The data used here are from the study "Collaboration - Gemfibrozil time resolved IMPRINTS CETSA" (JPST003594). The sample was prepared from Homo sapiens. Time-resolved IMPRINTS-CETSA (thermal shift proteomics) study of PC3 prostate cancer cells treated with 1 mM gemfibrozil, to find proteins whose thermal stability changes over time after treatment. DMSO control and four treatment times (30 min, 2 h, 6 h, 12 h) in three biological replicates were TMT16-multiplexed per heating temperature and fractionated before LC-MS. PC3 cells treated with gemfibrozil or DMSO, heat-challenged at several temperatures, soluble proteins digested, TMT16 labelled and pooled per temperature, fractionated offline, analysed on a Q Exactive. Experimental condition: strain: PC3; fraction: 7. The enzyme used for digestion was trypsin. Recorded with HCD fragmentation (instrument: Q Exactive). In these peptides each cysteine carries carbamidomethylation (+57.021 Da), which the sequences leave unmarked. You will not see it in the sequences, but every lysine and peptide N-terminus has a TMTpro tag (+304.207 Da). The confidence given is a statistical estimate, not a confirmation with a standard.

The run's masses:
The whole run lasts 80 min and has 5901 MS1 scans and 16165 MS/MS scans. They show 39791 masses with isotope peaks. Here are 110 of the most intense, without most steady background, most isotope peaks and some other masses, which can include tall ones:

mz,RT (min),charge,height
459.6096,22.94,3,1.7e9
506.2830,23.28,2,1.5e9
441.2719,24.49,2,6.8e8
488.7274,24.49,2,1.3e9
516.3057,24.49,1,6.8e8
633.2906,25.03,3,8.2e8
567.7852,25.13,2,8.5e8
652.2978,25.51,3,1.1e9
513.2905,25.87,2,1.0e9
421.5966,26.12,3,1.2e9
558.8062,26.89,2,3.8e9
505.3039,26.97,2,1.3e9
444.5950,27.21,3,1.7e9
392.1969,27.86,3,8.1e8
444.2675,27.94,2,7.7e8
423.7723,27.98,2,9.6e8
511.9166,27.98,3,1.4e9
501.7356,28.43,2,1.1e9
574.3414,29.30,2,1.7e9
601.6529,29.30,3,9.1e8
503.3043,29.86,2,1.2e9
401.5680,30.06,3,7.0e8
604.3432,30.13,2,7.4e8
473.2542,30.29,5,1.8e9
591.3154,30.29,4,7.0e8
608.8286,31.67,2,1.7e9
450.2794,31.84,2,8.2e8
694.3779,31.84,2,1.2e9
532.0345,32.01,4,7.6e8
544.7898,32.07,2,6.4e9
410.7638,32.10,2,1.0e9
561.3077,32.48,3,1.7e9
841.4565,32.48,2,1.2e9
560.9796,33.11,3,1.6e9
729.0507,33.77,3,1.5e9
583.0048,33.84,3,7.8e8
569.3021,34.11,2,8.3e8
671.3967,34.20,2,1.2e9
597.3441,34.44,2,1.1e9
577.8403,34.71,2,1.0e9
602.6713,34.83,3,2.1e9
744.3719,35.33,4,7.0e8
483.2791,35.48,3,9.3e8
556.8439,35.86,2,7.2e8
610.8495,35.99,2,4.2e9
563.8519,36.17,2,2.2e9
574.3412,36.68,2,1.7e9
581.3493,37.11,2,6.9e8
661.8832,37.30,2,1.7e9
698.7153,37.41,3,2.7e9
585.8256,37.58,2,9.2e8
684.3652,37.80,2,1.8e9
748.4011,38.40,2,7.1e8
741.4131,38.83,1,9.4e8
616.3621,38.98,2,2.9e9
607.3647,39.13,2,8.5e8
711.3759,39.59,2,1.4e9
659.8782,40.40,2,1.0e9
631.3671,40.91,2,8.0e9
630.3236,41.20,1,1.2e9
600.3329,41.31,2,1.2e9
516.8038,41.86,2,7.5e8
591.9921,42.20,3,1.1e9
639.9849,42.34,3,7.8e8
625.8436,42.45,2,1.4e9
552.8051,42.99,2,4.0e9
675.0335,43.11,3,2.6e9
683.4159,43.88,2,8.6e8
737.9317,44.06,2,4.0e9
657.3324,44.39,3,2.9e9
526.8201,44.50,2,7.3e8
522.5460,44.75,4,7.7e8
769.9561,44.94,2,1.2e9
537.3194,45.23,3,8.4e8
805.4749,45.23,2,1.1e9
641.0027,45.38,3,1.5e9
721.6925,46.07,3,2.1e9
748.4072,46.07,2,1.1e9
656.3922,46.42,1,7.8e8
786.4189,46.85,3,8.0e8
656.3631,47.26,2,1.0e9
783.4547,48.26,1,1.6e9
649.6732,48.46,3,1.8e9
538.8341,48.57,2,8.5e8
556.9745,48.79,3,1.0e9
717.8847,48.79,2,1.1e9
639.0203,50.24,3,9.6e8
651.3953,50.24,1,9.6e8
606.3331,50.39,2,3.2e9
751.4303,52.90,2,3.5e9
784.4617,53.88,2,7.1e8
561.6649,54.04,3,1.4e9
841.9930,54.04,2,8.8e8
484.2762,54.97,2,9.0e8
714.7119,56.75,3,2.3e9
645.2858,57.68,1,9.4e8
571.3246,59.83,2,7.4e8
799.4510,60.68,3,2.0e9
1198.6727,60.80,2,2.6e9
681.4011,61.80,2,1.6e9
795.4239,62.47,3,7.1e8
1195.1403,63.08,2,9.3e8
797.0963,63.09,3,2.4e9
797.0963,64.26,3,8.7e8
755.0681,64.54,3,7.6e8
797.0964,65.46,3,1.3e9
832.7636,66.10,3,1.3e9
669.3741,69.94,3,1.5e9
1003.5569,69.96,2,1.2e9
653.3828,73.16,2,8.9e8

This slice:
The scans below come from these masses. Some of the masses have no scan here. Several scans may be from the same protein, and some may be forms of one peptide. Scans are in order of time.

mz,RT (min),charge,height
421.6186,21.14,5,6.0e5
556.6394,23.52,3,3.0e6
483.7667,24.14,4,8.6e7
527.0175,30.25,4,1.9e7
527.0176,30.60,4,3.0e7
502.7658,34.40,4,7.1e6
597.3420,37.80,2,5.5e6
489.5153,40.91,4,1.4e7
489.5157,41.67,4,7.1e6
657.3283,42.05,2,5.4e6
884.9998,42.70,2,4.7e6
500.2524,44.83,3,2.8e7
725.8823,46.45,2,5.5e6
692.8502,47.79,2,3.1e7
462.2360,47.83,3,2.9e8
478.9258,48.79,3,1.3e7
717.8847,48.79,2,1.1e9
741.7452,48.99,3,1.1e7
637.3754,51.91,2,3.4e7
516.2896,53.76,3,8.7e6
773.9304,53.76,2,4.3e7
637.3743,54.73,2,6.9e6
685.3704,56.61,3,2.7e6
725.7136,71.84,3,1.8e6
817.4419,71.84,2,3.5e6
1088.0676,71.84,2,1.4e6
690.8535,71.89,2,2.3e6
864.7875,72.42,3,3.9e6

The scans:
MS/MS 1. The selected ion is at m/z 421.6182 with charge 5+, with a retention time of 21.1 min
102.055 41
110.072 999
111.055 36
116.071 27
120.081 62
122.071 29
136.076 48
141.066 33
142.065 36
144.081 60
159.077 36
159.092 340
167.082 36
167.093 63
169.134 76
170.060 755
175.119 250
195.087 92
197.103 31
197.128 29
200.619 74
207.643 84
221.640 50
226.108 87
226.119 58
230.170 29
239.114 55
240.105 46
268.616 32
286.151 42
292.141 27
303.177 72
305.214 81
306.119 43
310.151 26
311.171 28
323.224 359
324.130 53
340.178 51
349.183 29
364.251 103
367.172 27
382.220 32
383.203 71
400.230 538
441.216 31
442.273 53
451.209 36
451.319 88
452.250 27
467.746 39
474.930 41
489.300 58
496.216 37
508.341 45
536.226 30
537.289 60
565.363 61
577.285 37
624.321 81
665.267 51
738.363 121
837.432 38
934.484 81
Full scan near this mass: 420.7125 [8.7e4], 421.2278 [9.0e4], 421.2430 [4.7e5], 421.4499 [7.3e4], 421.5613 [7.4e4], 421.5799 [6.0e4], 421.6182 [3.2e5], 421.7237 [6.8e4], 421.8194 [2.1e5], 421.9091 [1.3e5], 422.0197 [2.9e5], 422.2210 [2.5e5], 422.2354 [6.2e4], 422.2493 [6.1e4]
Fragment ions:
| m/z | ion |
|---|---|
| 175.12 | y1 +R |
| 303.18 | y2 +Q |
| 400.23 | y3 +P |
| 200.62 | y3++ |
| 537.29 | y4 +H |
| 624.32 | y5 +S |
| 738.36 | y6 +N |
| 837.43 | y7 +V |
| 934.48 | y8 +P |
| 467.75 | y8++ |
| 286.15 | y2-NH3 |
| 382.22 | y3-H2O |
| 383.20 | y3-NH3 |
| 167.09 | int(HG-CO) |
| 169.13 | int(PV-CO) |
| 195.09 | int(HG) |
| 197.13 | int(PV) |
| 226.12 | int(PQ) |
| 239.11 | int(TH) |
| 292.14 | int(ATH-H2O) |
| 306.12 | int(HGE-H2O) |
| 310.15 | int(ATH) |
| 311.17 | int(PVN) |
| 324.13 | int(HGE) |
| 367.17 | int(ATHG) |
| 102.06 | immonium E |
| 110.07 | immonium H |
| 159.09 | immonium W |
| 305.21 | whole tag |
Interpretation: WATHGEPSPVNSHPQR, 99%
From: Glutamine--fructose-6-phosphate aminotransferase [isomerizing] 1 (GFPT1, Q06210)

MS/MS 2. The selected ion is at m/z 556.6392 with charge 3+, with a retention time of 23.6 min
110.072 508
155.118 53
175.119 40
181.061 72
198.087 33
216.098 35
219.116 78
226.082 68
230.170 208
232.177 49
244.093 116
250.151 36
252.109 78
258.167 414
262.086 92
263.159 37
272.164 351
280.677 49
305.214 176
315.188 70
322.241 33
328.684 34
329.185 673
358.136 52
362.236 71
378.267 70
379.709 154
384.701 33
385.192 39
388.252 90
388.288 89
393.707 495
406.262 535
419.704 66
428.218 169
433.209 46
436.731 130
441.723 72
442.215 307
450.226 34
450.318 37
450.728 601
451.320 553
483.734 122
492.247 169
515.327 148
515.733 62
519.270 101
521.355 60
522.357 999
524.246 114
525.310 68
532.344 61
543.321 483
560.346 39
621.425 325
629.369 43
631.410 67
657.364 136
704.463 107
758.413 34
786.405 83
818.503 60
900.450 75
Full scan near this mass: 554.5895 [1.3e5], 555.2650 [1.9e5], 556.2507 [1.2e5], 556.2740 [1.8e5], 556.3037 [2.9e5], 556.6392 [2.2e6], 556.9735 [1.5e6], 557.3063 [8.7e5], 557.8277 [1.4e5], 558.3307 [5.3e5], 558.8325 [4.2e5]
Fragment ions:
| m/z | ion |
|---|---|
| 451.32 | y1 +K |
| 522.36 | y2 +A |
| 621.43 | y3 +V |
| 406.26 | b1 +T |
| 543.32 | b2 +H |
| 272.16 | b2++ |
| 657.36 | b3 +N |
| 329.19 | b3++ |
| 786.41 | b4 +E |
| 393.71 | b4++ |
| 900.45 | b5 +N |
| 450.73 | b5++ |
| 524.25 | b6++ +M(ox) |
| 704.46 | y4-CH4SO |
| 818.50 | y5-CH4SO |
| 525.31 | b2-H2O |
| 263.16 | b2-H2O++ |
| 384.70 | b4-H2O++ |
| 385.19 | b4-NH3++ |
| 441.72 | b5-H2O++ |
| 442.22 | b5-NH3++ |
| 515.73 | b6-NH3++ |
| 378.27 | a1 |
| 515.33 | a2 |
| 629.37 | a3 |
| 758.41 | a4 |
| 216.10 | int(NE-CO) |
| 226.08 | int(NE-H2O) |
| 244.09 | int(NE) |
| 252.11 | int(HN) |
| 262.09 | int(NM(ox)) |
| 358.14 | int(NEN) |
| 110.07 | immonium H |
| 305.21 | whole tag |
Interpretation: THNENM(ox)VAK, 99%
From: Large ribosomal subunit protein uL1 (RPL10A, P62906)

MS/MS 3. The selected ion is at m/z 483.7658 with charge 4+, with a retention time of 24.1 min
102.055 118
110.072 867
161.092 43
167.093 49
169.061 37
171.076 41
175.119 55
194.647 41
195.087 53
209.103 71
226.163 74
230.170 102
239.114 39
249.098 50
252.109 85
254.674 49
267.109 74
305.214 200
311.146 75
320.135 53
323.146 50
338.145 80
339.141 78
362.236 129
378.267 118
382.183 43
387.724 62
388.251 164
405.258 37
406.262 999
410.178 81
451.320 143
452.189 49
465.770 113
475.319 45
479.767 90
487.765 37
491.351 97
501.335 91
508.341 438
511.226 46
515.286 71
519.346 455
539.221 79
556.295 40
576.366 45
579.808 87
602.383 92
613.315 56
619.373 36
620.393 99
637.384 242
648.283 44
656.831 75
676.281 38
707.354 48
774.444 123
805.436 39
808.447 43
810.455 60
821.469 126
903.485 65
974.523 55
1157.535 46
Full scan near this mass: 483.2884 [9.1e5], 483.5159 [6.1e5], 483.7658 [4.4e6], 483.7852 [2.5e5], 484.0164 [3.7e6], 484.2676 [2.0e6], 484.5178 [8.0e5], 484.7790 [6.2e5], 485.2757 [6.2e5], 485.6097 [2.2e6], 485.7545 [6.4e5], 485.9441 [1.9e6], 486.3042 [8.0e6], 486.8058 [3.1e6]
Fragment ions:
| m/z | ion |
|---|---|
| 451.32 | y1 +K |
| 226.16 | y1++ |
| 508.34 | y2 +G |
| 254.67 | y2++ |
| 637.38 | y3 +E |
| 774.44 | y4 +H |
| 387.72 | y4++ |
| 903.49 | y5 +E |
| 974.52 | y6 +A |
| 487.77 | y6++ |
| 556.30 | y7++ +H |
| 613.32 | y9++ +GG |
| 656.83 | y10++ +S |
| 707.35 | y11++ +T |
| 406.26 | b1 +T |
| 519.35 | b2 +L |
| 620.39 | b3 +T |
| 821.47 | b6 +SGG |
| 479.77 | b7++ +H |
| 515.29 | b8++ +A |
| 579.81 | b9++ +E |
| 619.37 | y3-H2O |
| 501.34 | b2-H2O |
| 602.38 | b3-H2O |
| 378.27 | a1 |
| 491.35 | a2 |
| 167.09 | int(GH-CO) |
| 195.09 | int(GH) |
| 209.10 | int(HA) |
| 239.11 | int(EH-CO) |
| 249.10 | int(EH-H2O) |
| 252.11 | int(GGH) |
| 267.11 | int(EH) |
| 320.14 | int(HAE-H2O) |
| 323.15 | int(GGHA) |
| 338.15 | int(HAE) |
| 339.14 | int(SGGH) |
| 102.06 | immonium E |
| 110.07 | immonium H |
| 305.21 | whole tag |
Interpretation: TLTSGGHAEHEGK, 99%
From: Cysteine-rich protein 1 (CRIP1, P50238)

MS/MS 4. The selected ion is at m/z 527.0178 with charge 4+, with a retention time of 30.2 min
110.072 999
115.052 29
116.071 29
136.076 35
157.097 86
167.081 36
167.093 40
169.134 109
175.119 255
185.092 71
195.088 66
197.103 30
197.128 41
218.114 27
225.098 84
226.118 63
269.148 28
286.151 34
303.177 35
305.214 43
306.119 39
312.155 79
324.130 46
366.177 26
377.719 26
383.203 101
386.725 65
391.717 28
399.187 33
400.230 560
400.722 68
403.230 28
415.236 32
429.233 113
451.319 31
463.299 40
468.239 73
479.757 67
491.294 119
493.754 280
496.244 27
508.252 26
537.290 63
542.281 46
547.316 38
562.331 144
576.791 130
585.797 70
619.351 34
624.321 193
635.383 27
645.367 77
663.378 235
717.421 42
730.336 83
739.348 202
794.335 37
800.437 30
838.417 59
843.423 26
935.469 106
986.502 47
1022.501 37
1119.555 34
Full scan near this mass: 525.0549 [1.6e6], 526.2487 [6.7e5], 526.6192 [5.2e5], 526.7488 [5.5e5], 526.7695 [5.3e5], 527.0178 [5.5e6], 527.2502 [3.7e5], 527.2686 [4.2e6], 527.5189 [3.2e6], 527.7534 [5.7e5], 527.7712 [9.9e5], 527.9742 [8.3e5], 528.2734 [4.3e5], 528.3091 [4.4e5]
Relative to scan 1, the neutral mass is about 0.99 Da heavier. Shared peaks include scan 1's y1, y2, y3, y4 and y5. Shifted by that mass, divided by the ion's charge: scan 1's y6 to 739.35, y7 to 838.42, y8 to 935.47, y8++ to 468.24.
Fragment ions:
| m/z | ion |
|---|---|
| 175.12 | y1 +R |
| 303.18 | y2 +Q |
| 400.23 | y3 +P |
| 537.29 | y4 +H |
| 269.15 | y4++ |
| 624.32 | y5 +S |
| 739.35 | y6 +N(deam) |
| 838.42 | y7 +V |
| 935.47 | y8 +P |
| 468.24 | y8++ |
| 1022.50 | y9 +S |
| 1119.56 | y10 +P |
| 491.29 | b1 +W |
| 562.33 | b2 +A |
| 663.38 | b3 +T |
| 800.44 | b4 +H |
| 400.72 | b4++ |
| 429.23 | b5++ +G |
| 986.50 | b6 +E |
| 493.75 | b6++ |
| 542.28 | b7++ +P |
| 585.80 | b8++ +S |
| 286.15 | y2-NH3 |
| 383.20 | y3-NH3 |
| 645.37 | b3-H2O |
| 391.72 | b4-H2O++ |
| 576.79 | b8-H2O++ |
| 463.30 | a1 |
| 635.38 | a3 |
| 157.10 | int(PS-CO) |
| 167.08 | int(PS-H2O) |
| 167.09 | int(HG-CO) |
| 169.13 | int(PV-CO) |
| 185.09 | int(PS) |
| 195.09 | int(HG) |
| 197.10 | int(SH-CO) |
| 197.13 | int(PV) |
| 225.10 | int(SH) |
| 226.12 | int(PQ) |
| 306.12 | int(HGE-H2O) |
| 312.16 | int(PVN(deam)) |
| 324.13 | int(HGE) |
| 399.19 | int(SPVN(deam)) |
| 110.07 | immonium H |
| 305.21 | whole tag |
Interpretation: WATHGEPSPVN(deam)SHPQR, 99%
From: Glutamine--fructose-6-phosphate aminotransferase [isomerizing] 1 (GFPT1, Q06210)

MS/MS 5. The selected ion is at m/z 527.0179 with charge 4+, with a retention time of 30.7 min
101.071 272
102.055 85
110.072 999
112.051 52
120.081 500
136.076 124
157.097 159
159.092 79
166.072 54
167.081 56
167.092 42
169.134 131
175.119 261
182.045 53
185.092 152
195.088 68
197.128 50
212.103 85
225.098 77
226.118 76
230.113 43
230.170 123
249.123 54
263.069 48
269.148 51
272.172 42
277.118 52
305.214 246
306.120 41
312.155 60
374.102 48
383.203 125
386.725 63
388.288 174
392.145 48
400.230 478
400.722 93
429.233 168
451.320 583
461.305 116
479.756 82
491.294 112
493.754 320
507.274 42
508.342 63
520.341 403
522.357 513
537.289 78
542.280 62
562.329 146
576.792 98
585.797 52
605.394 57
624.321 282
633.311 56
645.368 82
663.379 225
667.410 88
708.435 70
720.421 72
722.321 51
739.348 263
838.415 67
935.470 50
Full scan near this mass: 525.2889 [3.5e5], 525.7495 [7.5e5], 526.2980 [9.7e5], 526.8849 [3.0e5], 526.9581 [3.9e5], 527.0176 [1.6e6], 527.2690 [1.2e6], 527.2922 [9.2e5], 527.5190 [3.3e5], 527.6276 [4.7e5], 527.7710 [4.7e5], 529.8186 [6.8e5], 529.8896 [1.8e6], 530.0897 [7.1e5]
Same precursor as scan 4. Recurring here: that scan's y1, y3, y4, y4++, y5, y6, y7 and y8.
Fragment ions:
| m/z | ion |
|---|---|
| 175.12 | y1 +R |
| 400.23 | y3 +PQ |
| 537.29 | y4 +H |
| 269.15 | y4++ |
| 624.32 | y5 +S |
| 739.35 | y6 +N(deam) |
| 838.42 | y7 +V |
| 935.47 | y8 +P |
| 491.29 | b1 +W |
| 562.33 | b2 +A |
| 663.38 | b3 +T |
| 400.72 | b4++ +H |
| 429.23 | b5++ +G |
| 493.75 | b6++ +E |
| 542.28 | b7++ +P |
| 585.80 | b8++ +S |
| 383.20 | y3-NH3 |
| 722.32 | y6-NH3 |
| 645.37 | b3-H2O |
| 576.79 | b8-H2O++ |
| 157.10 | int(PS-CO) |
| 167.08 | int(PS-H2O) |
| 167.09 | int(HG-CO) |
| 169.13 | int(PV-CO) |
| 185.09 | int(PS) |
| 195.09 | int(HG) |
| 197.13 | int(PV) |
| 225.10 | int(SH) |
| 226.12 | int(PQ) |
| 312.16 | int(PVN(deam)) |
| 101.07 | immonium Q |
| 102.06 | immonium E |
| 110.07 | immonium H |
| 159.09 | immonium W |
| 305.21 | whole tag |
Interpretation: WATHGEPSPVN(deam)SHPQR, 99%
From: Glutamine--fructose-6-phosphate aminotransferase [isomerizing] 1 (GFPT1, Q06210)

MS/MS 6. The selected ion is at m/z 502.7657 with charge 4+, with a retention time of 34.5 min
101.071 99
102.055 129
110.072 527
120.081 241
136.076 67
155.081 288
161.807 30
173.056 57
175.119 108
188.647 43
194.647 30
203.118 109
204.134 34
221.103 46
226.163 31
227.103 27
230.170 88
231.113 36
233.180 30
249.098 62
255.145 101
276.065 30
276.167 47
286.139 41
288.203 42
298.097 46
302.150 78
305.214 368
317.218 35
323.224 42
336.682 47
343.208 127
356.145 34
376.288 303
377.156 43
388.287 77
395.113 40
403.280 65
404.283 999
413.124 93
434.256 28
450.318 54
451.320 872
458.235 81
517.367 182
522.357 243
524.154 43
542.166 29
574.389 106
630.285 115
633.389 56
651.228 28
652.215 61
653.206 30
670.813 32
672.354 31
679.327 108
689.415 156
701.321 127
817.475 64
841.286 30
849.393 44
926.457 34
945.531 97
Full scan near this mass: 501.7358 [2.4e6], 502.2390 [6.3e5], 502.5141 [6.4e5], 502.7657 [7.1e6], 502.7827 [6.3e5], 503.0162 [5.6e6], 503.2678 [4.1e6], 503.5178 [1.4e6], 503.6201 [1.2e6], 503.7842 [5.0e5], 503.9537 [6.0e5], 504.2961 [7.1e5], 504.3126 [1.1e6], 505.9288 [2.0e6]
Fragment ions:
| m/z | ion |
|---|---|
| 451.32 | y1 +K |
| 226.16 | y1++ |
| 522.36 | y2 +A |
| 926.46 | y5 +CDE |
| 404.28 | b1 +V |
| 517.37 | b2 +L |
| 574.39 | b3 +G |
| 689.42 | b4 +D |
| 817.48 | b5 +Q |
| 945.53 | b6 +Q |
| 679.33 | b9++ +HCD |
| 633.39 | y3-H2O |
| 670.81 | b9-NH3++ |
| 376.29 | a1 |
| 173.06 | int(GD) |
| 276.07 | int(CD) |
| 286.14 | int(LGD) |
| 298.10 | int(HC) |
| 413.12 | int(HCD) |
| 542.17 | int(HCDE) |
| 101.07 | immonium Q |
| 102.06 | immonium E |
| 110.07 | immonium H |
| 305.21 | whole tag |
Interpretation: VLGDQQHCDEAK, 99%
From: Large ribosomal subunit protein uL1 (RPL10A, P62906)

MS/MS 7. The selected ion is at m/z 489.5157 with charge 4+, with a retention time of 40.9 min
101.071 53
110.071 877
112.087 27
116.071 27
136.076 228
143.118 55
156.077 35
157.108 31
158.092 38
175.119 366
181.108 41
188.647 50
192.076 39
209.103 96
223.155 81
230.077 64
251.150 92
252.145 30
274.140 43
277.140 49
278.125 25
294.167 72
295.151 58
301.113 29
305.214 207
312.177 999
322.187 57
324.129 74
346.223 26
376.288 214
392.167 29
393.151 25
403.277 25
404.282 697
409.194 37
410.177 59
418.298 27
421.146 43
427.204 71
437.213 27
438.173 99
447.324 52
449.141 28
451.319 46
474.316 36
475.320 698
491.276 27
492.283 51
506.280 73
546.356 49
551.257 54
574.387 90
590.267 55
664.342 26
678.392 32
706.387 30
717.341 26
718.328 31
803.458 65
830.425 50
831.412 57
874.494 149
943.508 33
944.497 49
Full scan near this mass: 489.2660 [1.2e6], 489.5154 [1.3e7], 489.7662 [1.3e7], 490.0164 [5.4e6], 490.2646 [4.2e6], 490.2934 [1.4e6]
Fragment ions:
| m/z | ion |
|---|---|
| 175.12 | y1 +R |
| 312.18 | y2 +H |
| 427.20 | y3 +N(deam) |
| 590.27 | y4 +Y |
| 718.33 | y5 +Q |
| 831.41 | y6 +L |
| 944.50 | y7 +L |
| 404.28 | b1 +V |
| 475.32 | b2 +A |
| 574.39 | b3 +V |
| 803.46 | b5 +ND |
| 874.49 | b6 +A |
| 506.28 | b7++ +H |
| 157.11 | y1-H2O |
| 158.09 | y1-NH3 |
| 294.17 | y2-H2O |
| 295.15 | y2-NH3 |
| 409.19 | y3-H2O |
| 410.18 | y3-NH3 |
| 376.29 | a1 |
| 447.32 | a2 |
| 181.11 | int(AH-CO) |
| 209.10 | int(AH) |
| 223.16 | int(HL-CO) |
| 230.08 | int(ND) |
| 251.15 | int(HL) |
| 301.11 | int(NDA) |
| 322.19 | int(AHL) |
| 324.13 | int(DAH) |
| 437.21 | int(DAHL) |
| 438.17 | int(NDAH) |
| 101.07 | immonium Q |
| 110.07 | immonium H |
| 112.09 | immonium R-NH3 |
| 136.08 | immonium Y |
| 305.21 | whole tag |
Interpretation: VAVNDAHLLQYN(deam)HR, 99%
From: Galectin-3 (LGALS3, P17931)

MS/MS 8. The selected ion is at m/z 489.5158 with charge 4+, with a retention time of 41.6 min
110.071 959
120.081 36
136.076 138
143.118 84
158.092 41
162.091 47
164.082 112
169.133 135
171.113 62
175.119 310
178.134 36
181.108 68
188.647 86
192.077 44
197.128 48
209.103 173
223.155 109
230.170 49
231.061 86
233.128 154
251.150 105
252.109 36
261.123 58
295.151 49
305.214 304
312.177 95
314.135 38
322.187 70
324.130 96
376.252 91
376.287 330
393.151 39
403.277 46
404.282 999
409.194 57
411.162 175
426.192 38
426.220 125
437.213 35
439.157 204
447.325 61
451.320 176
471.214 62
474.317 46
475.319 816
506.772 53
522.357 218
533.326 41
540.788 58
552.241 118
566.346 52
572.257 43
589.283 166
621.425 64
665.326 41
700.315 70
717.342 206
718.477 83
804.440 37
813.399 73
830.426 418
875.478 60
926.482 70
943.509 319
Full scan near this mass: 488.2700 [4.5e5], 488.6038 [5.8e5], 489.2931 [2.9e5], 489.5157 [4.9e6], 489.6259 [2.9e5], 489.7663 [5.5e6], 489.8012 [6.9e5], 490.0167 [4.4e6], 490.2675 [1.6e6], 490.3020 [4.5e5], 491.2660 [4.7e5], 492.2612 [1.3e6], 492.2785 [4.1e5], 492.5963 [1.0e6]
Same precursor as scan 7. A modification may sit on another residue here, which would move the fragments between the two sites. Shared peaks include that scan's b1, b2, y1 and y2.
Fragment ions:
| m/z | ion |
|---|---|
| 175.12 | y1 +R |
| 312.18 | y2 +H |
| 426.22 | y3 +N |
| 589.28 | y4 +Y |
| 717.34 | y5 +Q |
| 830.43 | y6 +L |
| 943.51 | y7 +L |
| 540.79 | y8++ +H |
| 404.28 | b1 +V |
| 475.32 | b2 +A |
| 804.44 | b5 +VN(deam)D |
| 875.48 | b6 +A |
| 506.77 | b7++ +H |
| 158.09 | y1-NH3 |
| 409.19 | y3-NH3 |
| 572.26 | y4-NH3 |
| 700.32 | y5-NH3 |
| 813.40 | y6-NH3 |
| 926.48 | y7-NH3 |
| 376.29 | a1 |
| 447.33 | a2 |
| 143.12 | int(AV-CO) |
| 171.11 | int(AV) |
| 181.11 | int(AH-CO) |
| 209.10 | int(AH) |
| 223.16 | int(HL-CO) |
| 231.06 | int(N(deam)D) |
| 251.15 | int(HL) |
| 252.11 | int(NH) |
| 322.19 | int(AHL) |
| 324.13 | int(DAH) |
| 437.21 | int(DAHL) |
| 439.16 | int(N(deam)DAH) |
| 110.07 | immonium H |
| 136.08 | immonium Y |
| 305.21 | whole tag |
Interpretation: VAVN(deam)DAHLLQYNHR, 95%
From: Galectin-3 (LGALS3, P17931)

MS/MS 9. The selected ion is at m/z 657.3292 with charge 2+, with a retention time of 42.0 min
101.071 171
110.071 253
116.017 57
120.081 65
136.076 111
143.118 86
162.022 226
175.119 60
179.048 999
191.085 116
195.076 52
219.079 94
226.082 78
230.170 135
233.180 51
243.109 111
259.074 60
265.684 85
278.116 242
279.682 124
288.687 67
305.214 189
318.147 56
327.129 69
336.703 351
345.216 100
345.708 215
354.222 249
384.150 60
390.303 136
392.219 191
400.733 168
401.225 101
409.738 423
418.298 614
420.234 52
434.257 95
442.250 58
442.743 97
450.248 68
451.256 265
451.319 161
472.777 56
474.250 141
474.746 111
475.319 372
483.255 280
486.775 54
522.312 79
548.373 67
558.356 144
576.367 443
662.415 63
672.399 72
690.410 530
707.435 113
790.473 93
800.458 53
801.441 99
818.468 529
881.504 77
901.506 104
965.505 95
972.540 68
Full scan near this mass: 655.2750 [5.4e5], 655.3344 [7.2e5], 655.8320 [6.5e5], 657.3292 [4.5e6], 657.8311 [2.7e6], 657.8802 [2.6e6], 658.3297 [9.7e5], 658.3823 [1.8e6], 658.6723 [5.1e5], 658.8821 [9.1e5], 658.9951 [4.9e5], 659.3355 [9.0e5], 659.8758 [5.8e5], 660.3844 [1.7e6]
Fragment ions:
| m/z | ion |
|---|---|
| 179.05 | y1 +C |
| 278.12 | y2 +V |
| 418.30 | b1 +I |
| 475.32 | b2 +G |
| 576.37 | b3 +T |
| 690.41 | b4 +N |
| 818.47 | b5 +Q |
| 965.51 | b6 +M(ox) |
| 558.36 | b3-H2O |
| 672.40 | b4-H2O |
| 800.46 | b5-H2O |
| 801.44 | b5-NH3 |
| 901.51 | b6-CH4SO |
| 972.54 | b7-CH4SO |
| 390.30 | a1 |
| 548.37 | a3 |
| 662.42 | a4 |
| 790.47 | a5 |
| 191.09 | int(M(ox)A-CO) |
| 219.08 | int(M(ox)A) |
| 243.11 | int(NQ) |
| 318.15 | int(M(ox)AV) |
| 101.07 | immonium Q |
| 305.21 | whole tag |
Interpretation: IGTNQM(ox)AVC, 99%
From: Translation initiation factor eIF2B subunit alpha (EIF2B1, Q14232)

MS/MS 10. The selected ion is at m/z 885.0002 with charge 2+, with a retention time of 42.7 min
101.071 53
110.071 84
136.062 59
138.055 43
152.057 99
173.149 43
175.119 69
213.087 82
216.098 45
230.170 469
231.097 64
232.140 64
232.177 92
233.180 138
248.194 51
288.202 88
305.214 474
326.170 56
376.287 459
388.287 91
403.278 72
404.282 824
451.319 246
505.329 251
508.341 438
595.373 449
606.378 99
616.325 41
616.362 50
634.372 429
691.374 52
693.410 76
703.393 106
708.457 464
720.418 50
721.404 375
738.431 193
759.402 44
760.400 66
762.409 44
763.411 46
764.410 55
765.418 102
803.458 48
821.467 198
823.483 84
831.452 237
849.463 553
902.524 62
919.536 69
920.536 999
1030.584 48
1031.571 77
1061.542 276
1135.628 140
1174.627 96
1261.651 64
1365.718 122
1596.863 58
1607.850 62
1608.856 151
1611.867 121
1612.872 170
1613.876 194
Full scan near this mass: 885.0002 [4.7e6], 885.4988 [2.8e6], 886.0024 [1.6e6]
Fragment ions:
| m/z | ion |
|---|---|
| 451.32 | y1 +K |
| 508.34 | y2 +G |
| 595.37 | y3 +S |
| 708.46 | y4 +L |
| 823.48 | y5 +D |
| 920.54 | y6 +P |
| 1135.63 | y8 +SQ |
| 1365.72 | y10 +TE |
| 404.28 | b1 +V |
| 505.33 | b2 +T |
| 634.37 | b3 +E |
| 721.40 | b4 +S |
| 849.46 | b5 +Q |
| 1061.54 | b7 +PD |
| 1174.63 | b8 +L |
| 1261.65 | b9 +S |
| 902.52 | y6-H2O |
| 1030.58 | y7-H2O |
| 1031.57 | y7-NH3 |
| 616.36 | b3-H2O |
| 703.39 | b4-H2O |
| 831.45 | b5-H2O |
| 376.29 | a1 |
| 606.38 | a3 |
| 693.41 | a4 |
| 821.47 | a5 |
| 213.09 | int(PD) |
| 216.10 | int(SQ) |
| 231.10 | int(TE) |
| 326.17 | int(PDL) |
| 101.07 | immonium Q |
| 305.21 | whole tag |
Interpretation: VTESQPDLSGK, 99%
From: Translation initiation factor eIF2B subunit alpha (EIF2B1, Q14232)

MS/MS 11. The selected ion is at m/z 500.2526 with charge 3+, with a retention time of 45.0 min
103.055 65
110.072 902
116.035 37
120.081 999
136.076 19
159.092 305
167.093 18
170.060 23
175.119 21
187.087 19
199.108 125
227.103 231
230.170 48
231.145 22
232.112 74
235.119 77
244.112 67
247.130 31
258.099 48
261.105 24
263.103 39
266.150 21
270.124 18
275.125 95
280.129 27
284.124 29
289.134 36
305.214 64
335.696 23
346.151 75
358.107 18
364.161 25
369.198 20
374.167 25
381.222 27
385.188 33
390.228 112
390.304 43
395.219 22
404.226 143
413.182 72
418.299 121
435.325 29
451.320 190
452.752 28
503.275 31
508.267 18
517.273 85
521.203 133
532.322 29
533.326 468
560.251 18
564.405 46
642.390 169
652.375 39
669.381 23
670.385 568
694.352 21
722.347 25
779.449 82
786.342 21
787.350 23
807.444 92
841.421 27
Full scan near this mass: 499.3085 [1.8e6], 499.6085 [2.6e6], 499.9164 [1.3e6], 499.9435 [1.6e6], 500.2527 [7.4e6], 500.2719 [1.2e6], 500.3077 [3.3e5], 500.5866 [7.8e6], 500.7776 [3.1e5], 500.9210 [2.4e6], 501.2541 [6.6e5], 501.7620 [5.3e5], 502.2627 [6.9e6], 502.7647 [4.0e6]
Fragment ions:
| m/z | ion |
|---|---|
| 280.13 | y2 +FN |
| 418.30 | b1 +L |
| 533.33 | b2 +D |
| 670.39 | b3 +H |
| 335.70 | b3++ |
| 807.44 | b4 +H |
| 404.23 | b4++ |
| 452.75 | b5++ +P |
| 517.27 | b6++ +E |
| 116.04 | y1-NH3 |
| 263.10 | y2-NH3 |
| 652.38 | b3-H2O |
| 395.22 | b4-H2O++ |
| 508.27 | b6-H2O++ |
| 390.30 | a1 |
| 642.39 | a3 |
| 779.45 | a4 |
| 199.11 | int(PE-CO) |
| 227.10 | int(PE) |
| 235.12 | int(HP) |
| 247.13 | int(HH-CO) |
| 275.13 | int(HH) |
| 346.15 | int(HPE-H2O) |
| 364.16 | int(HPE) |
| 413.18 | int(PEW) |
| 560.25 | int(PEWF) |
| 110.07 | immonium H |
| 120.08 | immonium F |
| 159.09 | immonium W |
| 305.21 | whole tag |
Interpretation: LDHHPEWFN, 99%
From: Pterin-4-alpha-carbinolamine dehydratase (PCBD1, P61457)

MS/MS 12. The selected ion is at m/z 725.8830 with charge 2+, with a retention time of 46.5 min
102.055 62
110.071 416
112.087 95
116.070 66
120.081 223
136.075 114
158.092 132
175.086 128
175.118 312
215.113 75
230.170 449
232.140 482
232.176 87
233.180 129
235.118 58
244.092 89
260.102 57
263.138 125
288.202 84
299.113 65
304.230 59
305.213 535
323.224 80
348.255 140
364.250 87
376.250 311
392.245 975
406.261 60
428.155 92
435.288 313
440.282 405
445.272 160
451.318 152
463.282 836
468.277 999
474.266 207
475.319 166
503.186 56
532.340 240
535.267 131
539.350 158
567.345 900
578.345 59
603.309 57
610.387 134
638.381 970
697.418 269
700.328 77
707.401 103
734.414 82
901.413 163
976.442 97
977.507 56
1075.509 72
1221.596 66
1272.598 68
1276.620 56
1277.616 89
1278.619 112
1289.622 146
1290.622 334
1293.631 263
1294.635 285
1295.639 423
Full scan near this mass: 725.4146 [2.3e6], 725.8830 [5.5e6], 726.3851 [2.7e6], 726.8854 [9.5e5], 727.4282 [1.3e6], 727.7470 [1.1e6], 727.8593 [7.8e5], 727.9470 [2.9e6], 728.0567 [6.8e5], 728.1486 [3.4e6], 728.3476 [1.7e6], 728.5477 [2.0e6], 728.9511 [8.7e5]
Fragment ions:
| m/z | ion |
|---|---|
| 175.12 | y1 +R |
| 232.14 | y2 +G |
| 474.27 | y4 +LE |
| 603.31 | y5 +E |
| 976.44 | y8 +GW(ox)N |
| 1075.51 | y9 +V |
| 376.25 | b1 +A |
| 475.32 | b2 +V |
| 532.34 | b3 +G |
| 734.41 | b4 +W(ox) |
| 977.51 | b6 +NE |
| 158.09 | y1-NH3 |
| 215.11 | y2-NH3 |
| 700.33 | y6-NH3 |
| 901.41 | y7-H2O |
| 348.26 | a1 |
| 102.06 | immonium E |
| 112.09 | immonium R-NH3 |
| 305.21 | whole tag |
Interpretation: AVGW(ox)NELEGR, 90%
From: Pterin-4-alpha-carbinolamine dehydratase (PCBD1, P61457)

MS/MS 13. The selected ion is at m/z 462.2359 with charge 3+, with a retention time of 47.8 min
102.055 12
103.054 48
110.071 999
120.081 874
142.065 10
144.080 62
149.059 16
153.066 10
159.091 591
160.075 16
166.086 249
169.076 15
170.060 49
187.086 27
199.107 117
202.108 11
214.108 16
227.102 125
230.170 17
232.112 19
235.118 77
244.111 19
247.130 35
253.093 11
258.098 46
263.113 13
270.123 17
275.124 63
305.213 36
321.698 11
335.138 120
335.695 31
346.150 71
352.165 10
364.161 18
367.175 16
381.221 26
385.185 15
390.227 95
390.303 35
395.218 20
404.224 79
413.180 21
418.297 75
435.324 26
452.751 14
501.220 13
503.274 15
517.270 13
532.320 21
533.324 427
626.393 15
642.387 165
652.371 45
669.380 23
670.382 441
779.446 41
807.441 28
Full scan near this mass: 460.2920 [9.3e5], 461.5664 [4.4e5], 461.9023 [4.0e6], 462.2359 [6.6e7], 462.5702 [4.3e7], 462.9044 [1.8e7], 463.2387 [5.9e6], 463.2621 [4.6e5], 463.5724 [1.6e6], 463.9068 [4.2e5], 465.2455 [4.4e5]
Compared with scan 11, the neutral mass is about 114.05 Da lighter. Shared peaks include that scan's b1, b2, b3, b3++, b4, b4++, b5++ and b6++.
Fragment ions:
| m/z | ion |
|---|---|
| 166.09 | y1 +F |
| 352.17 | y2 +W |
| 418.30 | b1 +L |
| 533.32 | b2 +D |
| 670.38 | b3 +H |
| 335.70 | b3++ |
| 807.44 | b4 +H |
| 404.22 | b4++ |
| 452.75 | b5++ +P |
| 517.27 | b6++ +E |
| 652.37 | b3-H2O |
| 395.22 | b4-H2O++ |
| 390.30 | a1 |
| 642.39 | a3 |
| 779.45 | a4 |
| 199.11 | int(PE-CO) |
| 227.10 | int(PE) |
| 235.12 | int(HP) |
| 247.13 | int(HH-CO) |
| 253.09 | int(DH) |
| 275.12 | int(HH) |
| 346.15 | int(HPE-H2O) |
| 364.16 | int(HPE) |
| 413.18 | int(PEW) |
| 501.22 | int(HHPE) |
| 102.06 | immonium E |
| 110.07 | immonium H |
| 120.08 | immonium F |
| 159.09 | immonium W |
| 305.21 | whole tag |
Interpretation: LDHHPEWF, 99%
From: Pterin-4-alpha-carbinolamine dehydratase (PCBD1, P61457)

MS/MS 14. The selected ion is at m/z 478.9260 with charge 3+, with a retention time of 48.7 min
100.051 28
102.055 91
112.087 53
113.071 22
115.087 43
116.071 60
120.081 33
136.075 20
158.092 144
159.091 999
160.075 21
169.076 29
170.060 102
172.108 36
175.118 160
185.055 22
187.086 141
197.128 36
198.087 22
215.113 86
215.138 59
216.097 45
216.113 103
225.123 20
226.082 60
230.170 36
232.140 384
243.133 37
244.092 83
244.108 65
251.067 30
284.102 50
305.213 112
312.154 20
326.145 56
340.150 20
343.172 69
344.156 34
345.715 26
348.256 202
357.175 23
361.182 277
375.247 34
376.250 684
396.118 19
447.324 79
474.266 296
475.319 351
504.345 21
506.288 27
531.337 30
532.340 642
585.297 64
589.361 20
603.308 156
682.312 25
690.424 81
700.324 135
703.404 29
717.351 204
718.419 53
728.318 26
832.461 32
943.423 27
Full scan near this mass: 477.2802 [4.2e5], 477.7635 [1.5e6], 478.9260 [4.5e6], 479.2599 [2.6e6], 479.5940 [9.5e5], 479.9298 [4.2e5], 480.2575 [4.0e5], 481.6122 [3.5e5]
Against scan 12, this peptide measures about 16.00 Da lighter. Shared peaks include scan 12's b1, b2, b3, y1, y2, y4 and y5. Moved by the same mass: that scan's b4 to 718.42.
Fragment ions:
| m/z | ion |
|---|---|
| 175.12 | y1 +R |
| 232.14 | y2 +G |
| 361.18 | y3 +E |
| 474.27 | y4 +L |
| 603.31 | y5 +E |
| 717.35 | y6 +N |
| 376.25 | b1 +A |
| 475.32 | b2 +V |
| 532.34 | b3 +G |
| 718.42 | b4 +W |
| 832.46 | b5 +N |
| 158.09 | y1-NH3 |
| 215.11 | y2-NH3 |
| 343.17 | y3-H2O |
| 344.16 | y3-NH3 |
| 585.30 | y5-H2O |
| 700.32 | y6-NH3 |
| 943.42 | y8-NH3 |
| 348.26 | a1 |
| 447.32 | a2 |
| 504.35 | a3 |
| 690.42 | a4 |
| 215.14 | int(EL-CO) |
| 216.10 | int(NE-CO) |
| 216.11 | int(GW-CO) |
| 225.12 | int(EL-H2O) |
| 226.08 | int(NE-H2O) |
| 243.13 | int(EL) |
| 244.09 | int(NE) |
| 244.11 | int(GW) |
| 357.18 | int(NEL) |
| 102.06 | immonium E |
| 112.09 | immonium R-NH3 |
| 159.09 | immonium W |
| 305.21 | whole tag |
Interpretation: AVGWNELEGR, 99%
From: Pterin-4-alpha-carbinolamine dehydratase (PCBD1, P61457)

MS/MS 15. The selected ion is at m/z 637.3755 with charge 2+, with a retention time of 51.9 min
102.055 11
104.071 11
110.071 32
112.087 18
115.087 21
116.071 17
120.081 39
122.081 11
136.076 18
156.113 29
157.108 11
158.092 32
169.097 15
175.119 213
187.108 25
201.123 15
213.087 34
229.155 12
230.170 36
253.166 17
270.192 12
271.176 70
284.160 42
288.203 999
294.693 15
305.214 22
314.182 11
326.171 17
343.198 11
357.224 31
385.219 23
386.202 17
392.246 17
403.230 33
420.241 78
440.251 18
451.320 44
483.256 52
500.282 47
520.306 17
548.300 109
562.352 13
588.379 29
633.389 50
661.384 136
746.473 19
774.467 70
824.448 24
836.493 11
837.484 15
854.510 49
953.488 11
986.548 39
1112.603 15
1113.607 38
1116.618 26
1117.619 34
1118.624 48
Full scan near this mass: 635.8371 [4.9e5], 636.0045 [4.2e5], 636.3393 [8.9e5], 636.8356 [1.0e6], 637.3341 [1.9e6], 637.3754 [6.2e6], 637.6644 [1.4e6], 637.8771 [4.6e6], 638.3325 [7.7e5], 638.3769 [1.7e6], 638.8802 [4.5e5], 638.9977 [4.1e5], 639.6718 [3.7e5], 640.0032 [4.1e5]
Fragment ions:
| m/z | ion |
|---|---|
| 175.12 | y1 +R |
| 288.20 | y2 +L |
| 403.23 | y3 +N(deam) |
| 500.28 | y4 +P |
| 854.51 | y7 +QLL |
| 420.24 | b1 +D |
| 548.30 | b2 +Q |
| 661.38 | b3 +L |
| 774.47 | b4 +L |
| 986.55 | b6 +PN(deam) |
| 157.11 | y1-H2O |
| 158.09 | y1-NH3 |
| 270.19 | y2-H2O |
| 271.18 | y2-NH3 |
| 385.22 | y3-H2O |
| 386.20 | y3-NH3 |
| 483.26 | y4-NH3 |
| 837.48 | y7-NH3 |
| 392.25 | a1 |
| 520.31 | a2 |
| 633.39 | a3 |
| 746.47 | a4 |
| 213.09 | int(PN(deam)) |
| 326.17 | int(LPN(deam)) |
| 112.09 | immonium R-NH3 |
| 305.21 | whole tag |
Interpretation: DQLLPN(deam)LR, 99%
From: Pterin-4-alpha-carbinolamine dehydratase (PCBD1, P61457)

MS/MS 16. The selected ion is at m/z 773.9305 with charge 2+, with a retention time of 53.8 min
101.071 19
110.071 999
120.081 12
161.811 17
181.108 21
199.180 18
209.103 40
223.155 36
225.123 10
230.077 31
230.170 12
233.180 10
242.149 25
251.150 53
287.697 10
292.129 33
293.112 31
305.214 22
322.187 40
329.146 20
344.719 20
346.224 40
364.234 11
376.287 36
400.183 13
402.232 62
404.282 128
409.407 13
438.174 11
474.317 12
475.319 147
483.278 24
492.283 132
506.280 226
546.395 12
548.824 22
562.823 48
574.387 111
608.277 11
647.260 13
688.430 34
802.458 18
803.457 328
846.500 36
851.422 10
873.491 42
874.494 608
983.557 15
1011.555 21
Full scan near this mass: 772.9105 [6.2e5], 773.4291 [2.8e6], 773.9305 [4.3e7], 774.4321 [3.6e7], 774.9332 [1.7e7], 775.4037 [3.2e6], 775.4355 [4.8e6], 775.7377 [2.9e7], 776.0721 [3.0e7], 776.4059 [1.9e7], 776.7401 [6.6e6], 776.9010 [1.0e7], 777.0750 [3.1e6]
Against scan 7, this peptide measures about 408.19 Da lighter. The peaks in common include that scan's b1, b2, b3, b5, b6 and b7++.
Fragment ions:
| m/z | ion |
|---|---|
| 404.28 | b1 +V |
| 475.32 | b2 +A |
| 574.39 | b3 +V |
| 688.43 | b4 +N |
| 803.46 | b5 +D |
| 874.49 | b6 +A |
| 1011.56 | b7 +H |
| 506.28 | b7++ |
| 562.82 | b8++ +L |
| 292.13 | y2-H2O |
| 293.11 | y2-NH3 |
| 376.29 | a1 |
| 546.40 | a3 |
| 846.50 | a6 |
| 983.56 | a7 |
| 181.11 | int(AH-CO) |
| 209.10 | int(AH) |
| 223.16 | int(HL-CO) |
| 230.08 | int(ND) |
| 242.15 | int(LQ) |
| 251.15 | int(HL) |
| 322.19 | int(AHL) |
| 329.15 | int(VND) |
| 364.23 | int(HLL) |
| 400.18 | int(AVND) |
| 438.17 | int(NDAH) |
| 101.07 | immonium Q |
| 110.07 | immonium H |
| 305.21 | whole tag |
Interpretation: VAVNDAHLLQY, 99%
From: Galectin-3 (LGALS3, P17931)

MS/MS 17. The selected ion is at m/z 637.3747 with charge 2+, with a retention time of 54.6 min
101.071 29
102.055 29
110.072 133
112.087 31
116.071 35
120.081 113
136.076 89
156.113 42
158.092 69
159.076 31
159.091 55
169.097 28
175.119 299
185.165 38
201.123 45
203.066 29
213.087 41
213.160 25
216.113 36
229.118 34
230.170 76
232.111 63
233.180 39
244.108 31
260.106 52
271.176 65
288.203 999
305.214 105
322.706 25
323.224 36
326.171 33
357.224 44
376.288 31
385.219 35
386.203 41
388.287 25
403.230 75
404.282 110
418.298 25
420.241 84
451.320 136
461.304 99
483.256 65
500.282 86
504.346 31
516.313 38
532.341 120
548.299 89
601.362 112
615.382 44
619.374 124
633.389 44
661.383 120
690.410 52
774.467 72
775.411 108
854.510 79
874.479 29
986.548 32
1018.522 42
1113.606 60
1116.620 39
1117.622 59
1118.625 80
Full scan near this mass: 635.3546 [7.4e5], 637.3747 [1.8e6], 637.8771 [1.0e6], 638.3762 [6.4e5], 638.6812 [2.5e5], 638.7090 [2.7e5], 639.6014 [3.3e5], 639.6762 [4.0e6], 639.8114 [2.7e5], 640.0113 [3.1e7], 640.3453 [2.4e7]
The same precursor as scan 15, but 3 min later. The peaks in common include scan 15's b3, b4, b6, y1, y2, y3, y4 and y7.
Fragment ions:
| m/z | ion |
|---|---|
| 175.12 | y1 +R |
| 288.20 | y2 +L |
| 403.23 | y3 +N(deam) |
| 500.28 | y4 +P |
| 854.51 | y7 +QLL |
| 420.24 | b1 +D |
| 548.30 | b2 +Q |
| 661.38 | b3 +L |
| 774.47 | b4 +L |
| 986.55 | b6 +PN(deam) |
| 158.09 | y1-NH3 |
| 271.18 | y2-NH3 |
| 385.22 | y3-H2O |
| 386.20 | y3-NH3 |
| 483.26 | y4-NH3 |
| 633.39 | a3 |
| 201.12 | int(N(deam)L-CO) |
| 213.09 | int(PN(deam)) |
| 229.12 | int(N(deam)L) |
| 326.17 | int(LPN(deam)) |
| 101.07 | immonium Q |
| 112.09 | immonium R-NH3 |
| 305.21 | whole tag |
Interpretation: DQLLPN(deam)LR, 99%
From: Pterin-4-alpha-carbinolamine dehydratase (PCBD1, P61457)

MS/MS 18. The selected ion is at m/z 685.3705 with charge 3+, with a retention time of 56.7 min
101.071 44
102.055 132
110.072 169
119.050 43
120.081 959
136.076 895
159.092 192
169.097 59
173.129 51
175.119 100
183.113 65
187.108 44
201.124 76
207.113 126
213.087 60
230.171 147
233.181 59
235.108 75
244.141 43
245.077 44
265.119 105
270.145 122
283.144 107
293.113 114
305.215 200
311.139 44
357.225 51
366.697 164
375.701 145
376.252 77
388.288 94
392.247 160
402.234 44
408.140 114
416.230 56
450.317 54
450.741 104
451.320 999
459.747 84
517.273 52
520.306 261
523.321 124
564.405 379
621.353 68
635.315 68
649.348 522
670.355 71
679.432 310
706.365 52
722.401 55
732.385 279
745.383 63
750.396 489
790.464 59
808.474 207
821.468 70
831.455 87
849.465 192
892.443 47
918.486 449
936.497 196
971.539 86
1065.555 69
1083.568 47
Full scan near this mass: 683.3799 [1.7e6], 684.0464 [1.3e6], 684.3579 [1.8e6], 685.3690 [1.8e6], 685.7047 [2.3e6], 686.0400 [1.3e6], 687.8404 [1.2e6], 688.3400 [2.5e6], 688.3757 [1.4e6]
Fragment ions:
| m/z | ion |
|---|---|
| 451.32 | y1 +K |
| 564.41 | y2 +L |
| 679.43 | y3 +D |
| 808.47 | y4 +E |
| 971.54 | y5 +Y |
| 392.25 | b1 +S |
| 520.31 | b2 +Q |
| 649.35 | b3 +E |
| 750.40 | b4 +T |
| 849.47 | b5 +V |
| 936.50 | b6 +S |
| 1083.57 | b7 +F |
| 790.46 | y4-H2O |
| 732.39 | b4-H2O |
| 831.46 | b5-H2O |
| 918.49 | b6-H2O |
| 1065.56 | b7-H2O |
| 621.35 | a3 |
| 722.40 | a4 |
| 821.47 | a5 |
| 169.10 | int(VS-H2O) |
| 173.13 | int(TV-CO) |
| 183.11 | int(TV-H2O) |
| 187.11 | int(VS) |
| 201.12 | int(TV) |
| 207.11 | int(SF-CO) |
| 235.11 | int(SF) |
| 245.08 | int(ED) |
| 265.12 | int(YE-CO) |
| 283.14 | int(FY-CO) |
| 293.11 | int(YE) |
| 311.14 | int(FY) |
| 408.14 | int(YED) |
| 101.07 | immonium Q |
| 102.06 | immonium E |
| 120.08 | immonium F |
| 136.08 | immonium Y |
| 305.22 | whole tag |
Interpretation: SQETVSFYEDLK, 99%
From: Multiple inositol polyphosphate phosphatase 1 (MINPP1, Q9UNW1)

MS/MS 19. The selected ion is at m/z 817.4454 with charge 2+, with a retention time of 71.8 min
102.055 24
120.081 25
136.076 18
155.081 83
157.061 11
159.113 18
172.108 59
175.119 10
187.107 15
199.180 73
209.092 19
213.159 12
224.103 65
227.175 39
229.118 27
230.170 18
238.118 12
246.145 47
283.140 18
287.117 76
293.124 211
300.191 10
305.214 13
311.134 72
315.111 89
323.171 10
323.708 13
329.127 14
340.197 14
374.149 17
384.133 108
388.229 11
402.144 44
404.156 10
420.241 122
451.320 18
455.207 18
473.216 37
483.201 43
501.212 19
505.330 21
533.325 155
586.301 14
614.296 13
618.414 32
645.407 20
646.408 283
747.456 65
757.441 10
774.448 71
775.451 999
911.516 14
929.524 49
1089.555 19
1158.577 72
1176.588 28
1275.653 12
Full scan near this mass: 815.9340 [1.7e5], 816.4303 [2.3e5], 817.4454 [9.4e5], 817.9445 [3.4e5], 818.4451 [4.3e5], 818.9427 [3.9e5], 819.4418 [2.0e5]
Fragment ions: no assignments
Interpretation: unknown

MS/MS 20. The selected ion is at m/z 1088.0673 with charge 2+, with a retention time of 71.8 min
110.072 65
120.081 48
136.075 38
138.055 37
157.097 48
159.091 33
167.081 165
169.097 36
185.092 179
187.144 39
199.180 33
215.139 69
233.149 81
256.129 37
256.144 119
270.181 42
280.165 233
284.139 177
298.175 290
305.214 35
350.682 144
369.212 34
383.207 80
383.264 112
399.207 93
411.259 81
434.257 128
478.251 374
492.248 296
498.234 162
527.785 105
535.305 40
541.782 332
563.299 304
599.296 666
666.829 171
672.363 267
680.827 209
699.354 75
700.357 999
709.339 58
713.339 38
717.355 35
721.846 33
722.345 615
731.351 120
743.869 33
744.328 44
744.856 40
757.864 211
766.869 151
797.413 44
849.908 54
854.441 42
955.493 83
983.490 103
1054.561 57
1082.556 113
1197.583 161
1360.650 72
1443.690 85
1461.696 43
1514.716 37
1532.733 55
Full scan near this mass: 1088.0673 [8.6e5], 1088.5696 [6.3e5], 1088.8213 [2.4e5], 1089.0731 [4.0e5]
Fragment ions:
| m/z | ion |
|---|---|
| 233.15 | y2 +TL |
| 434.26 | b1 +E |
| 563.30 | b2 +E |
| 700.36 | b3 +H |
| 797.41 | b4 +P |
| 983.49 | b5 +W |
| 1082.56 | b6 +V |
| 1197.58 | b7 +D |
| 1360.65 | b8 +Y |
| 680.83 | b8++ |
| 1461.70 | b9 +T |
| 731.35 | b9++ |
| 1532.73 | b10 +A |
| 766.87 | b10++ |
| 215.14 | y2-H2O |
| 1443.69 | b9-H2O |
| 722.35 | b9-H2O++ |
| 1514.72 | b10-H2O |
| 757.86 | b10-H2O++ |
| 849.91 | b12-H2O++ |
| 535.31 | a2 |
| 672.36 | a3 |
| 955.49 | a5 |
| 1054.56 | a6 |
| 157.10 | int(PS-CO) |
| 167.08 | int(PS-H2O) |
| 169.10 | int(AP) |
| 185.09 | int(PS) |
| 256.13 | int(APS) |
| 256.14 | int(PW-CO) |
| 280.17 | int(PSL-H2O) |
| 284.14 | int(PW) |
| 298.18 | int(PSL) |
| 369.21 | int(APSL) |
| 383.21 | int(PWV) |
| 411.26 | int(PSLI) |
| 498.23 | int(PWVD) |
| 110.07 | immonium H |
| 136.08 | immonium Y |
| 159.09 | immonium W |
| 305.21 | whole tag |
Interpretation: EEHPWVDYTAPSLITL, 99%
From: Translation initiation factor eIF2B subunit alpha (EIF2B1, Q14232)

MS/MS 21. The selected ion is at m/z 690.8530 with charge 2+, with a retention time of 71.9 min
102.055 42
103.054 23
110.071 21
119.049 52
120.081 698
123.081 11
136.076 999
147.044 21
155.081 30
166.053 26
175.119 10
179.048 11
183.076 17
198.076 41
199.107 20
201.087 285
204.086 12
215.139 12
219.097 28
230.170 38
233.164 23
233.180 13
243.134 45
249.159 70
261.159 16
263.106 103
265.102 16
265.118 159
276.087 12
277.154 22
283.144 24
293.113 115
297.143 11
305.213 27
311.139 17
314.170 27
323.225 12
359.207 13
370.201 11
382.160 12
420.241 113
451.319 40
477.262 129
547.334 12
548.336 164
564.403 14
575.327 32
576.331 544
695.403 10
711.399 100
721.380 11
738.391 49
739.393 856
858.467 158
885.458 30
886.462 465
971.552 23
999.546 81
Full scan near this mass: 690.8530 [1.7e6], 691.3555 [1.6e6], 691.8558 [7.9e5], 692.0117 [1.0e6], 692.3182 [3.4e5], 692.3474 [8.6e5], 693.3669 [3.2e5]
Fragment ions:
| m/z | ion |
|---|---|
| 219.10 | y2 +EA |
| 382.16 | y3 +Y |
| 420.24 | b1 +D |
| 477.26 | b2 +G |
| 576.33 | b3 +V |
| 739.39 | b4 +Y |
| 886.46 | b5 +F |
| 999.55 | b6 +L |
| 201.09 | y2-H2O |
| 721.38 | b4-H2O |
| 548.34 | a3 |
| 711.40 | a4 |
| 858.47 | a5 |
| 971.55 | a6 |
| 233.16 | int(FL-CO) |
| 249.16 | int(LY-CO) |
| 261.16 | int(FL) |
| 265.12 | int(YE-CO) |
| 277.15 | int(LY) |
| 283.14 | int(YF-CO) |
| 293.11 | int(YE) |
| 311.14 | int(YF) |
| 102.06 | immonium E |
| 120.08 | immonium F |
| 136.08 | immonium Y |
| 305.21 | whole tag |
Interpretation: DGVYFLYEA, 99%
From: Adenylosuccinate synthetase isozyme 2 (ADSS2, P30520)

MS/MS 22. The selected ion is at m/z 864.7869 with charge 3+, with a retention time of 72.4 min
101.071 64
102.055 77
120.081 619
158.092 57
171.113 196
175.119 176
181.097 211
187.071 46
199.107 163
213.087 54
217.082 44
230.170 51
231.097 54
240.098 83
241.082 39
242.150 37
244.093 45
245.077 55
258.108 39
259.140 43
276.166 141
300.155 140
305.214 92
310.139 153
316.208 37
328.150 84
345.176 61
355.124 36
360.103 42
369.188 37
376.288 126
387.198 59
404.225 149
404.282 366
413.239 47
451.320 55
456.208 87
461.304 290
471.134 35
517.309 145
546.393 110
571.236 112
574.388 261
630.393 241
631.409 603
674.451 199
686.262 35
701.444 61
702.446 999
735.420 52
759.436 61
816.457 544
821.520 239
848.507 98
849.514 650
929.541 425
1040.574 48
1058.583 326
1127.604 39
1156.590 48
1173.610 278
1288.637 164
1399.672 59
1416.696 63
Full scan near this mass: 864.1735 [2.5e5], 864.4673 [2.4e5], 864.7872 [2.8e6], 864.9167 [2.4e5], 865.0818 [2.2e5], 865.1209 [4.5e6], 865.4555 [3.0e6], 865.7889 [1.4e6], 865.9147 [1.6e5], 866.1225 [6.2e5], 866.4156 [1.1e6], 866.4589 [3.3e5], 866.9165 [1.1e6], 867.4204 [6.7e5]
Fragment ions:
| m/z | ion |
|---|---|
| 175.12 | y1 +R |
| 276.17 | y2 +T |
| 404.23 | y3 +Q |
| 517.31 | y4 +L |
| 630.39 | y5 +L |
| 759.44 | y6 +E |
| 816.46 | y7 +G |
| 929.54 | y8 +I |
| 1058.58 | y9 +E |
| 1173.61 | y10 +N(deam) |
| 1288.64 | y11 +D |
| 1416.70 | y12 +Q |
| 404.28 | b1 +V |
| 461.30 | b2 +G |
| 574.39 | b3 +I |
| 631.41 | b4 +G |
| 702.45 | b5 +A |
| 849.51 | b6 +F |
| 158.09 | y1-NH3 |
| 259.14 | y2-NH3 |
| 387.20 | y3-NH3 |
| 1040.57 | y9-H2O |
| 1156.59 | y10-NH3 |
| 1399.67 | y12-NH3 |
| 376.29 | a1 |
| 546.39 | a3 |
| 674.45 | a5 |
| 821.52 | a6 |
| 171.11 | int(GI) |
| 181.10 | int(PT-H2O) |
| 187.07 | int(GE) |
| 199.11 | int(PT) |
| 213.09 | int(TE-H2O) |
| 217.08 | int(N(deam)E-CO) |
| 231.10 | int(TE) |
| 240.10 | int(EQ-H2O) |
| 242.15 | int(LQ) |
| 244.09 | int(QD) |
| 245.08 | int(N(deam)E) |
| 258.11 | int(EQ) |
| 300.16 | int(EIG) |
| 310.14 | int(PTE-H2O) |
| 328.15 | int(PTE) |
| 360.10 | int(DN(deam)E) |
| 413.24 | int(IGEL) |
| 456.21 | int(PTEQ) |
| 571.24 | int(PTEQD) |
| 686.26 | int(PTEQDN(deam)) |
| 101.07 | immonium Q |
| 102.06 | immonium E |
| 120.08 | immonium F |
| 305.21 | whole tag |
Interpretation: VGIGAFPTEQDN(deam)EIGELLQTR, 99%
From: Adenylosuccinate synthetase isozyme 2 (ADSS2, P30520)

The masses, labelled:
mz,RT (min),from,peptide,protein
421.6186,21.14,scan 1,WATHGEPSPVNSHPQR,GFPT1
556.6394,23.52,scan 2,THNENM(ox)VAK,RPL10A
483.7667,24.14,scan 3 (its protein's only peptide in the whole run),TLTSGGHAEHEGK,CRIP1 (rests on one peptide)
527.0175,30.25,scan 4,WATHGEPSPVN(deam)SHPQR,GFPT1
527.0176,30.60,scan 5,WATHGEPSPVN(deam)SHPQR,GFPT1
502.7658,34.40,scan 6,VLGDQQHCDEAK,RPL10A
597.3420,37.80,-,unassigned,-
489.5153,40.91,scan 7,VAVNDAHLLQYN(deam)HR,LGALS3
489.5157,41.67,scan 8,VAVN(deam)DAHLLQYNHR,LGALS3
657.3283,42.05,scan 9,IGTNQM(ox)AVC,EIF2B1
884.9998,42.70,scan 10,VTESQPDLSGK,EIF2B1
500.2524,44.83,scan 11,LDHHPEWFN,PCBD1
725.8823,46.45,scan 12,AVGW(ox)NELEGR,PCBD1
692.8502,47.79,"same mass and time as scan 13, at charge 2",LDHHPEWF,PCBD1
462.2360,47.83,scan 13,LDHHPEWF,PCBD1
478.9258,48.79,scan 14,AVGWNELEGR,PCBD1
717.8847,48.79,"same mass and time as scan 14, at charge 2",AVGWNELEGR,PCBD1
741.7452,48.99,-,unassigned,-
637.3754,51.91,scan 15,DQLLPN(deam)LR,PCBD1
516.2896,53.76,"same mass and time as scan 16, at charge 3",VAVNDAHLLQY,LGALS3
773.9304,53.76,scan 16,VAVNDAHLLQY,LGALS3
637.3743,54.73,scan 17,DQLLPN(deam)LR,PCBD1
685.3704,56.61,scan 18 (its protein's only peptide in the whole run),SQETVSFYEDLK,MINPP1 (rests on one peptide)
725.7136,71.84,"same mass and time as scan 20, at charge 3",EEHPWVDYTAPSLITL,EIF2B1
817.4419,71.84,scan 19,unassigned,-
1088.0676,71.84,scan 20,EEHPWVDYTAPSLITL,EIF2B1
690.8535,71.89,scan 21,DGVYFLYEA,ADSS2
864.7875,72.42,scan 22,VGIGAFPTEQDN(deam)EIGELLQTR,ADSS2

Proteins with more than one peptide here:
- Scans 2 and 6: 2 peptides of Large ribosomal subunit protein uL1 (RPL10A, P62906). These scans cover residues 67-78 and 139-147 of its 217 residues.
- Scans 7, 8 and 16: 2 peptides of Galectin-3 (LGALS3, P17931). These scans cover residues 211-224 of its 250 residues.
- Scans 9, 10 and 20: 3 peptides of Translation initiation factor eIF2B subunit alpha (EIF2B1, Q14232). These scans cover residues 152-162, 210-218 and 268-283 of its 305 residues.
- Scans 11, 12, 13, 14, 15 and 17: 4 peptides of Pterin-4-alpha-carbinolamine dehydratase (PCBD1, P61457). These scans cover residues 14-31 and 60-68 of its 104 residues.
- Scans 21 and 22: 2 peptides of Adenylosuccinate synthetase isozyme 2 (ADSS2, P30520). These scans cover residues 233-241 and 304-324 of its 456 residues.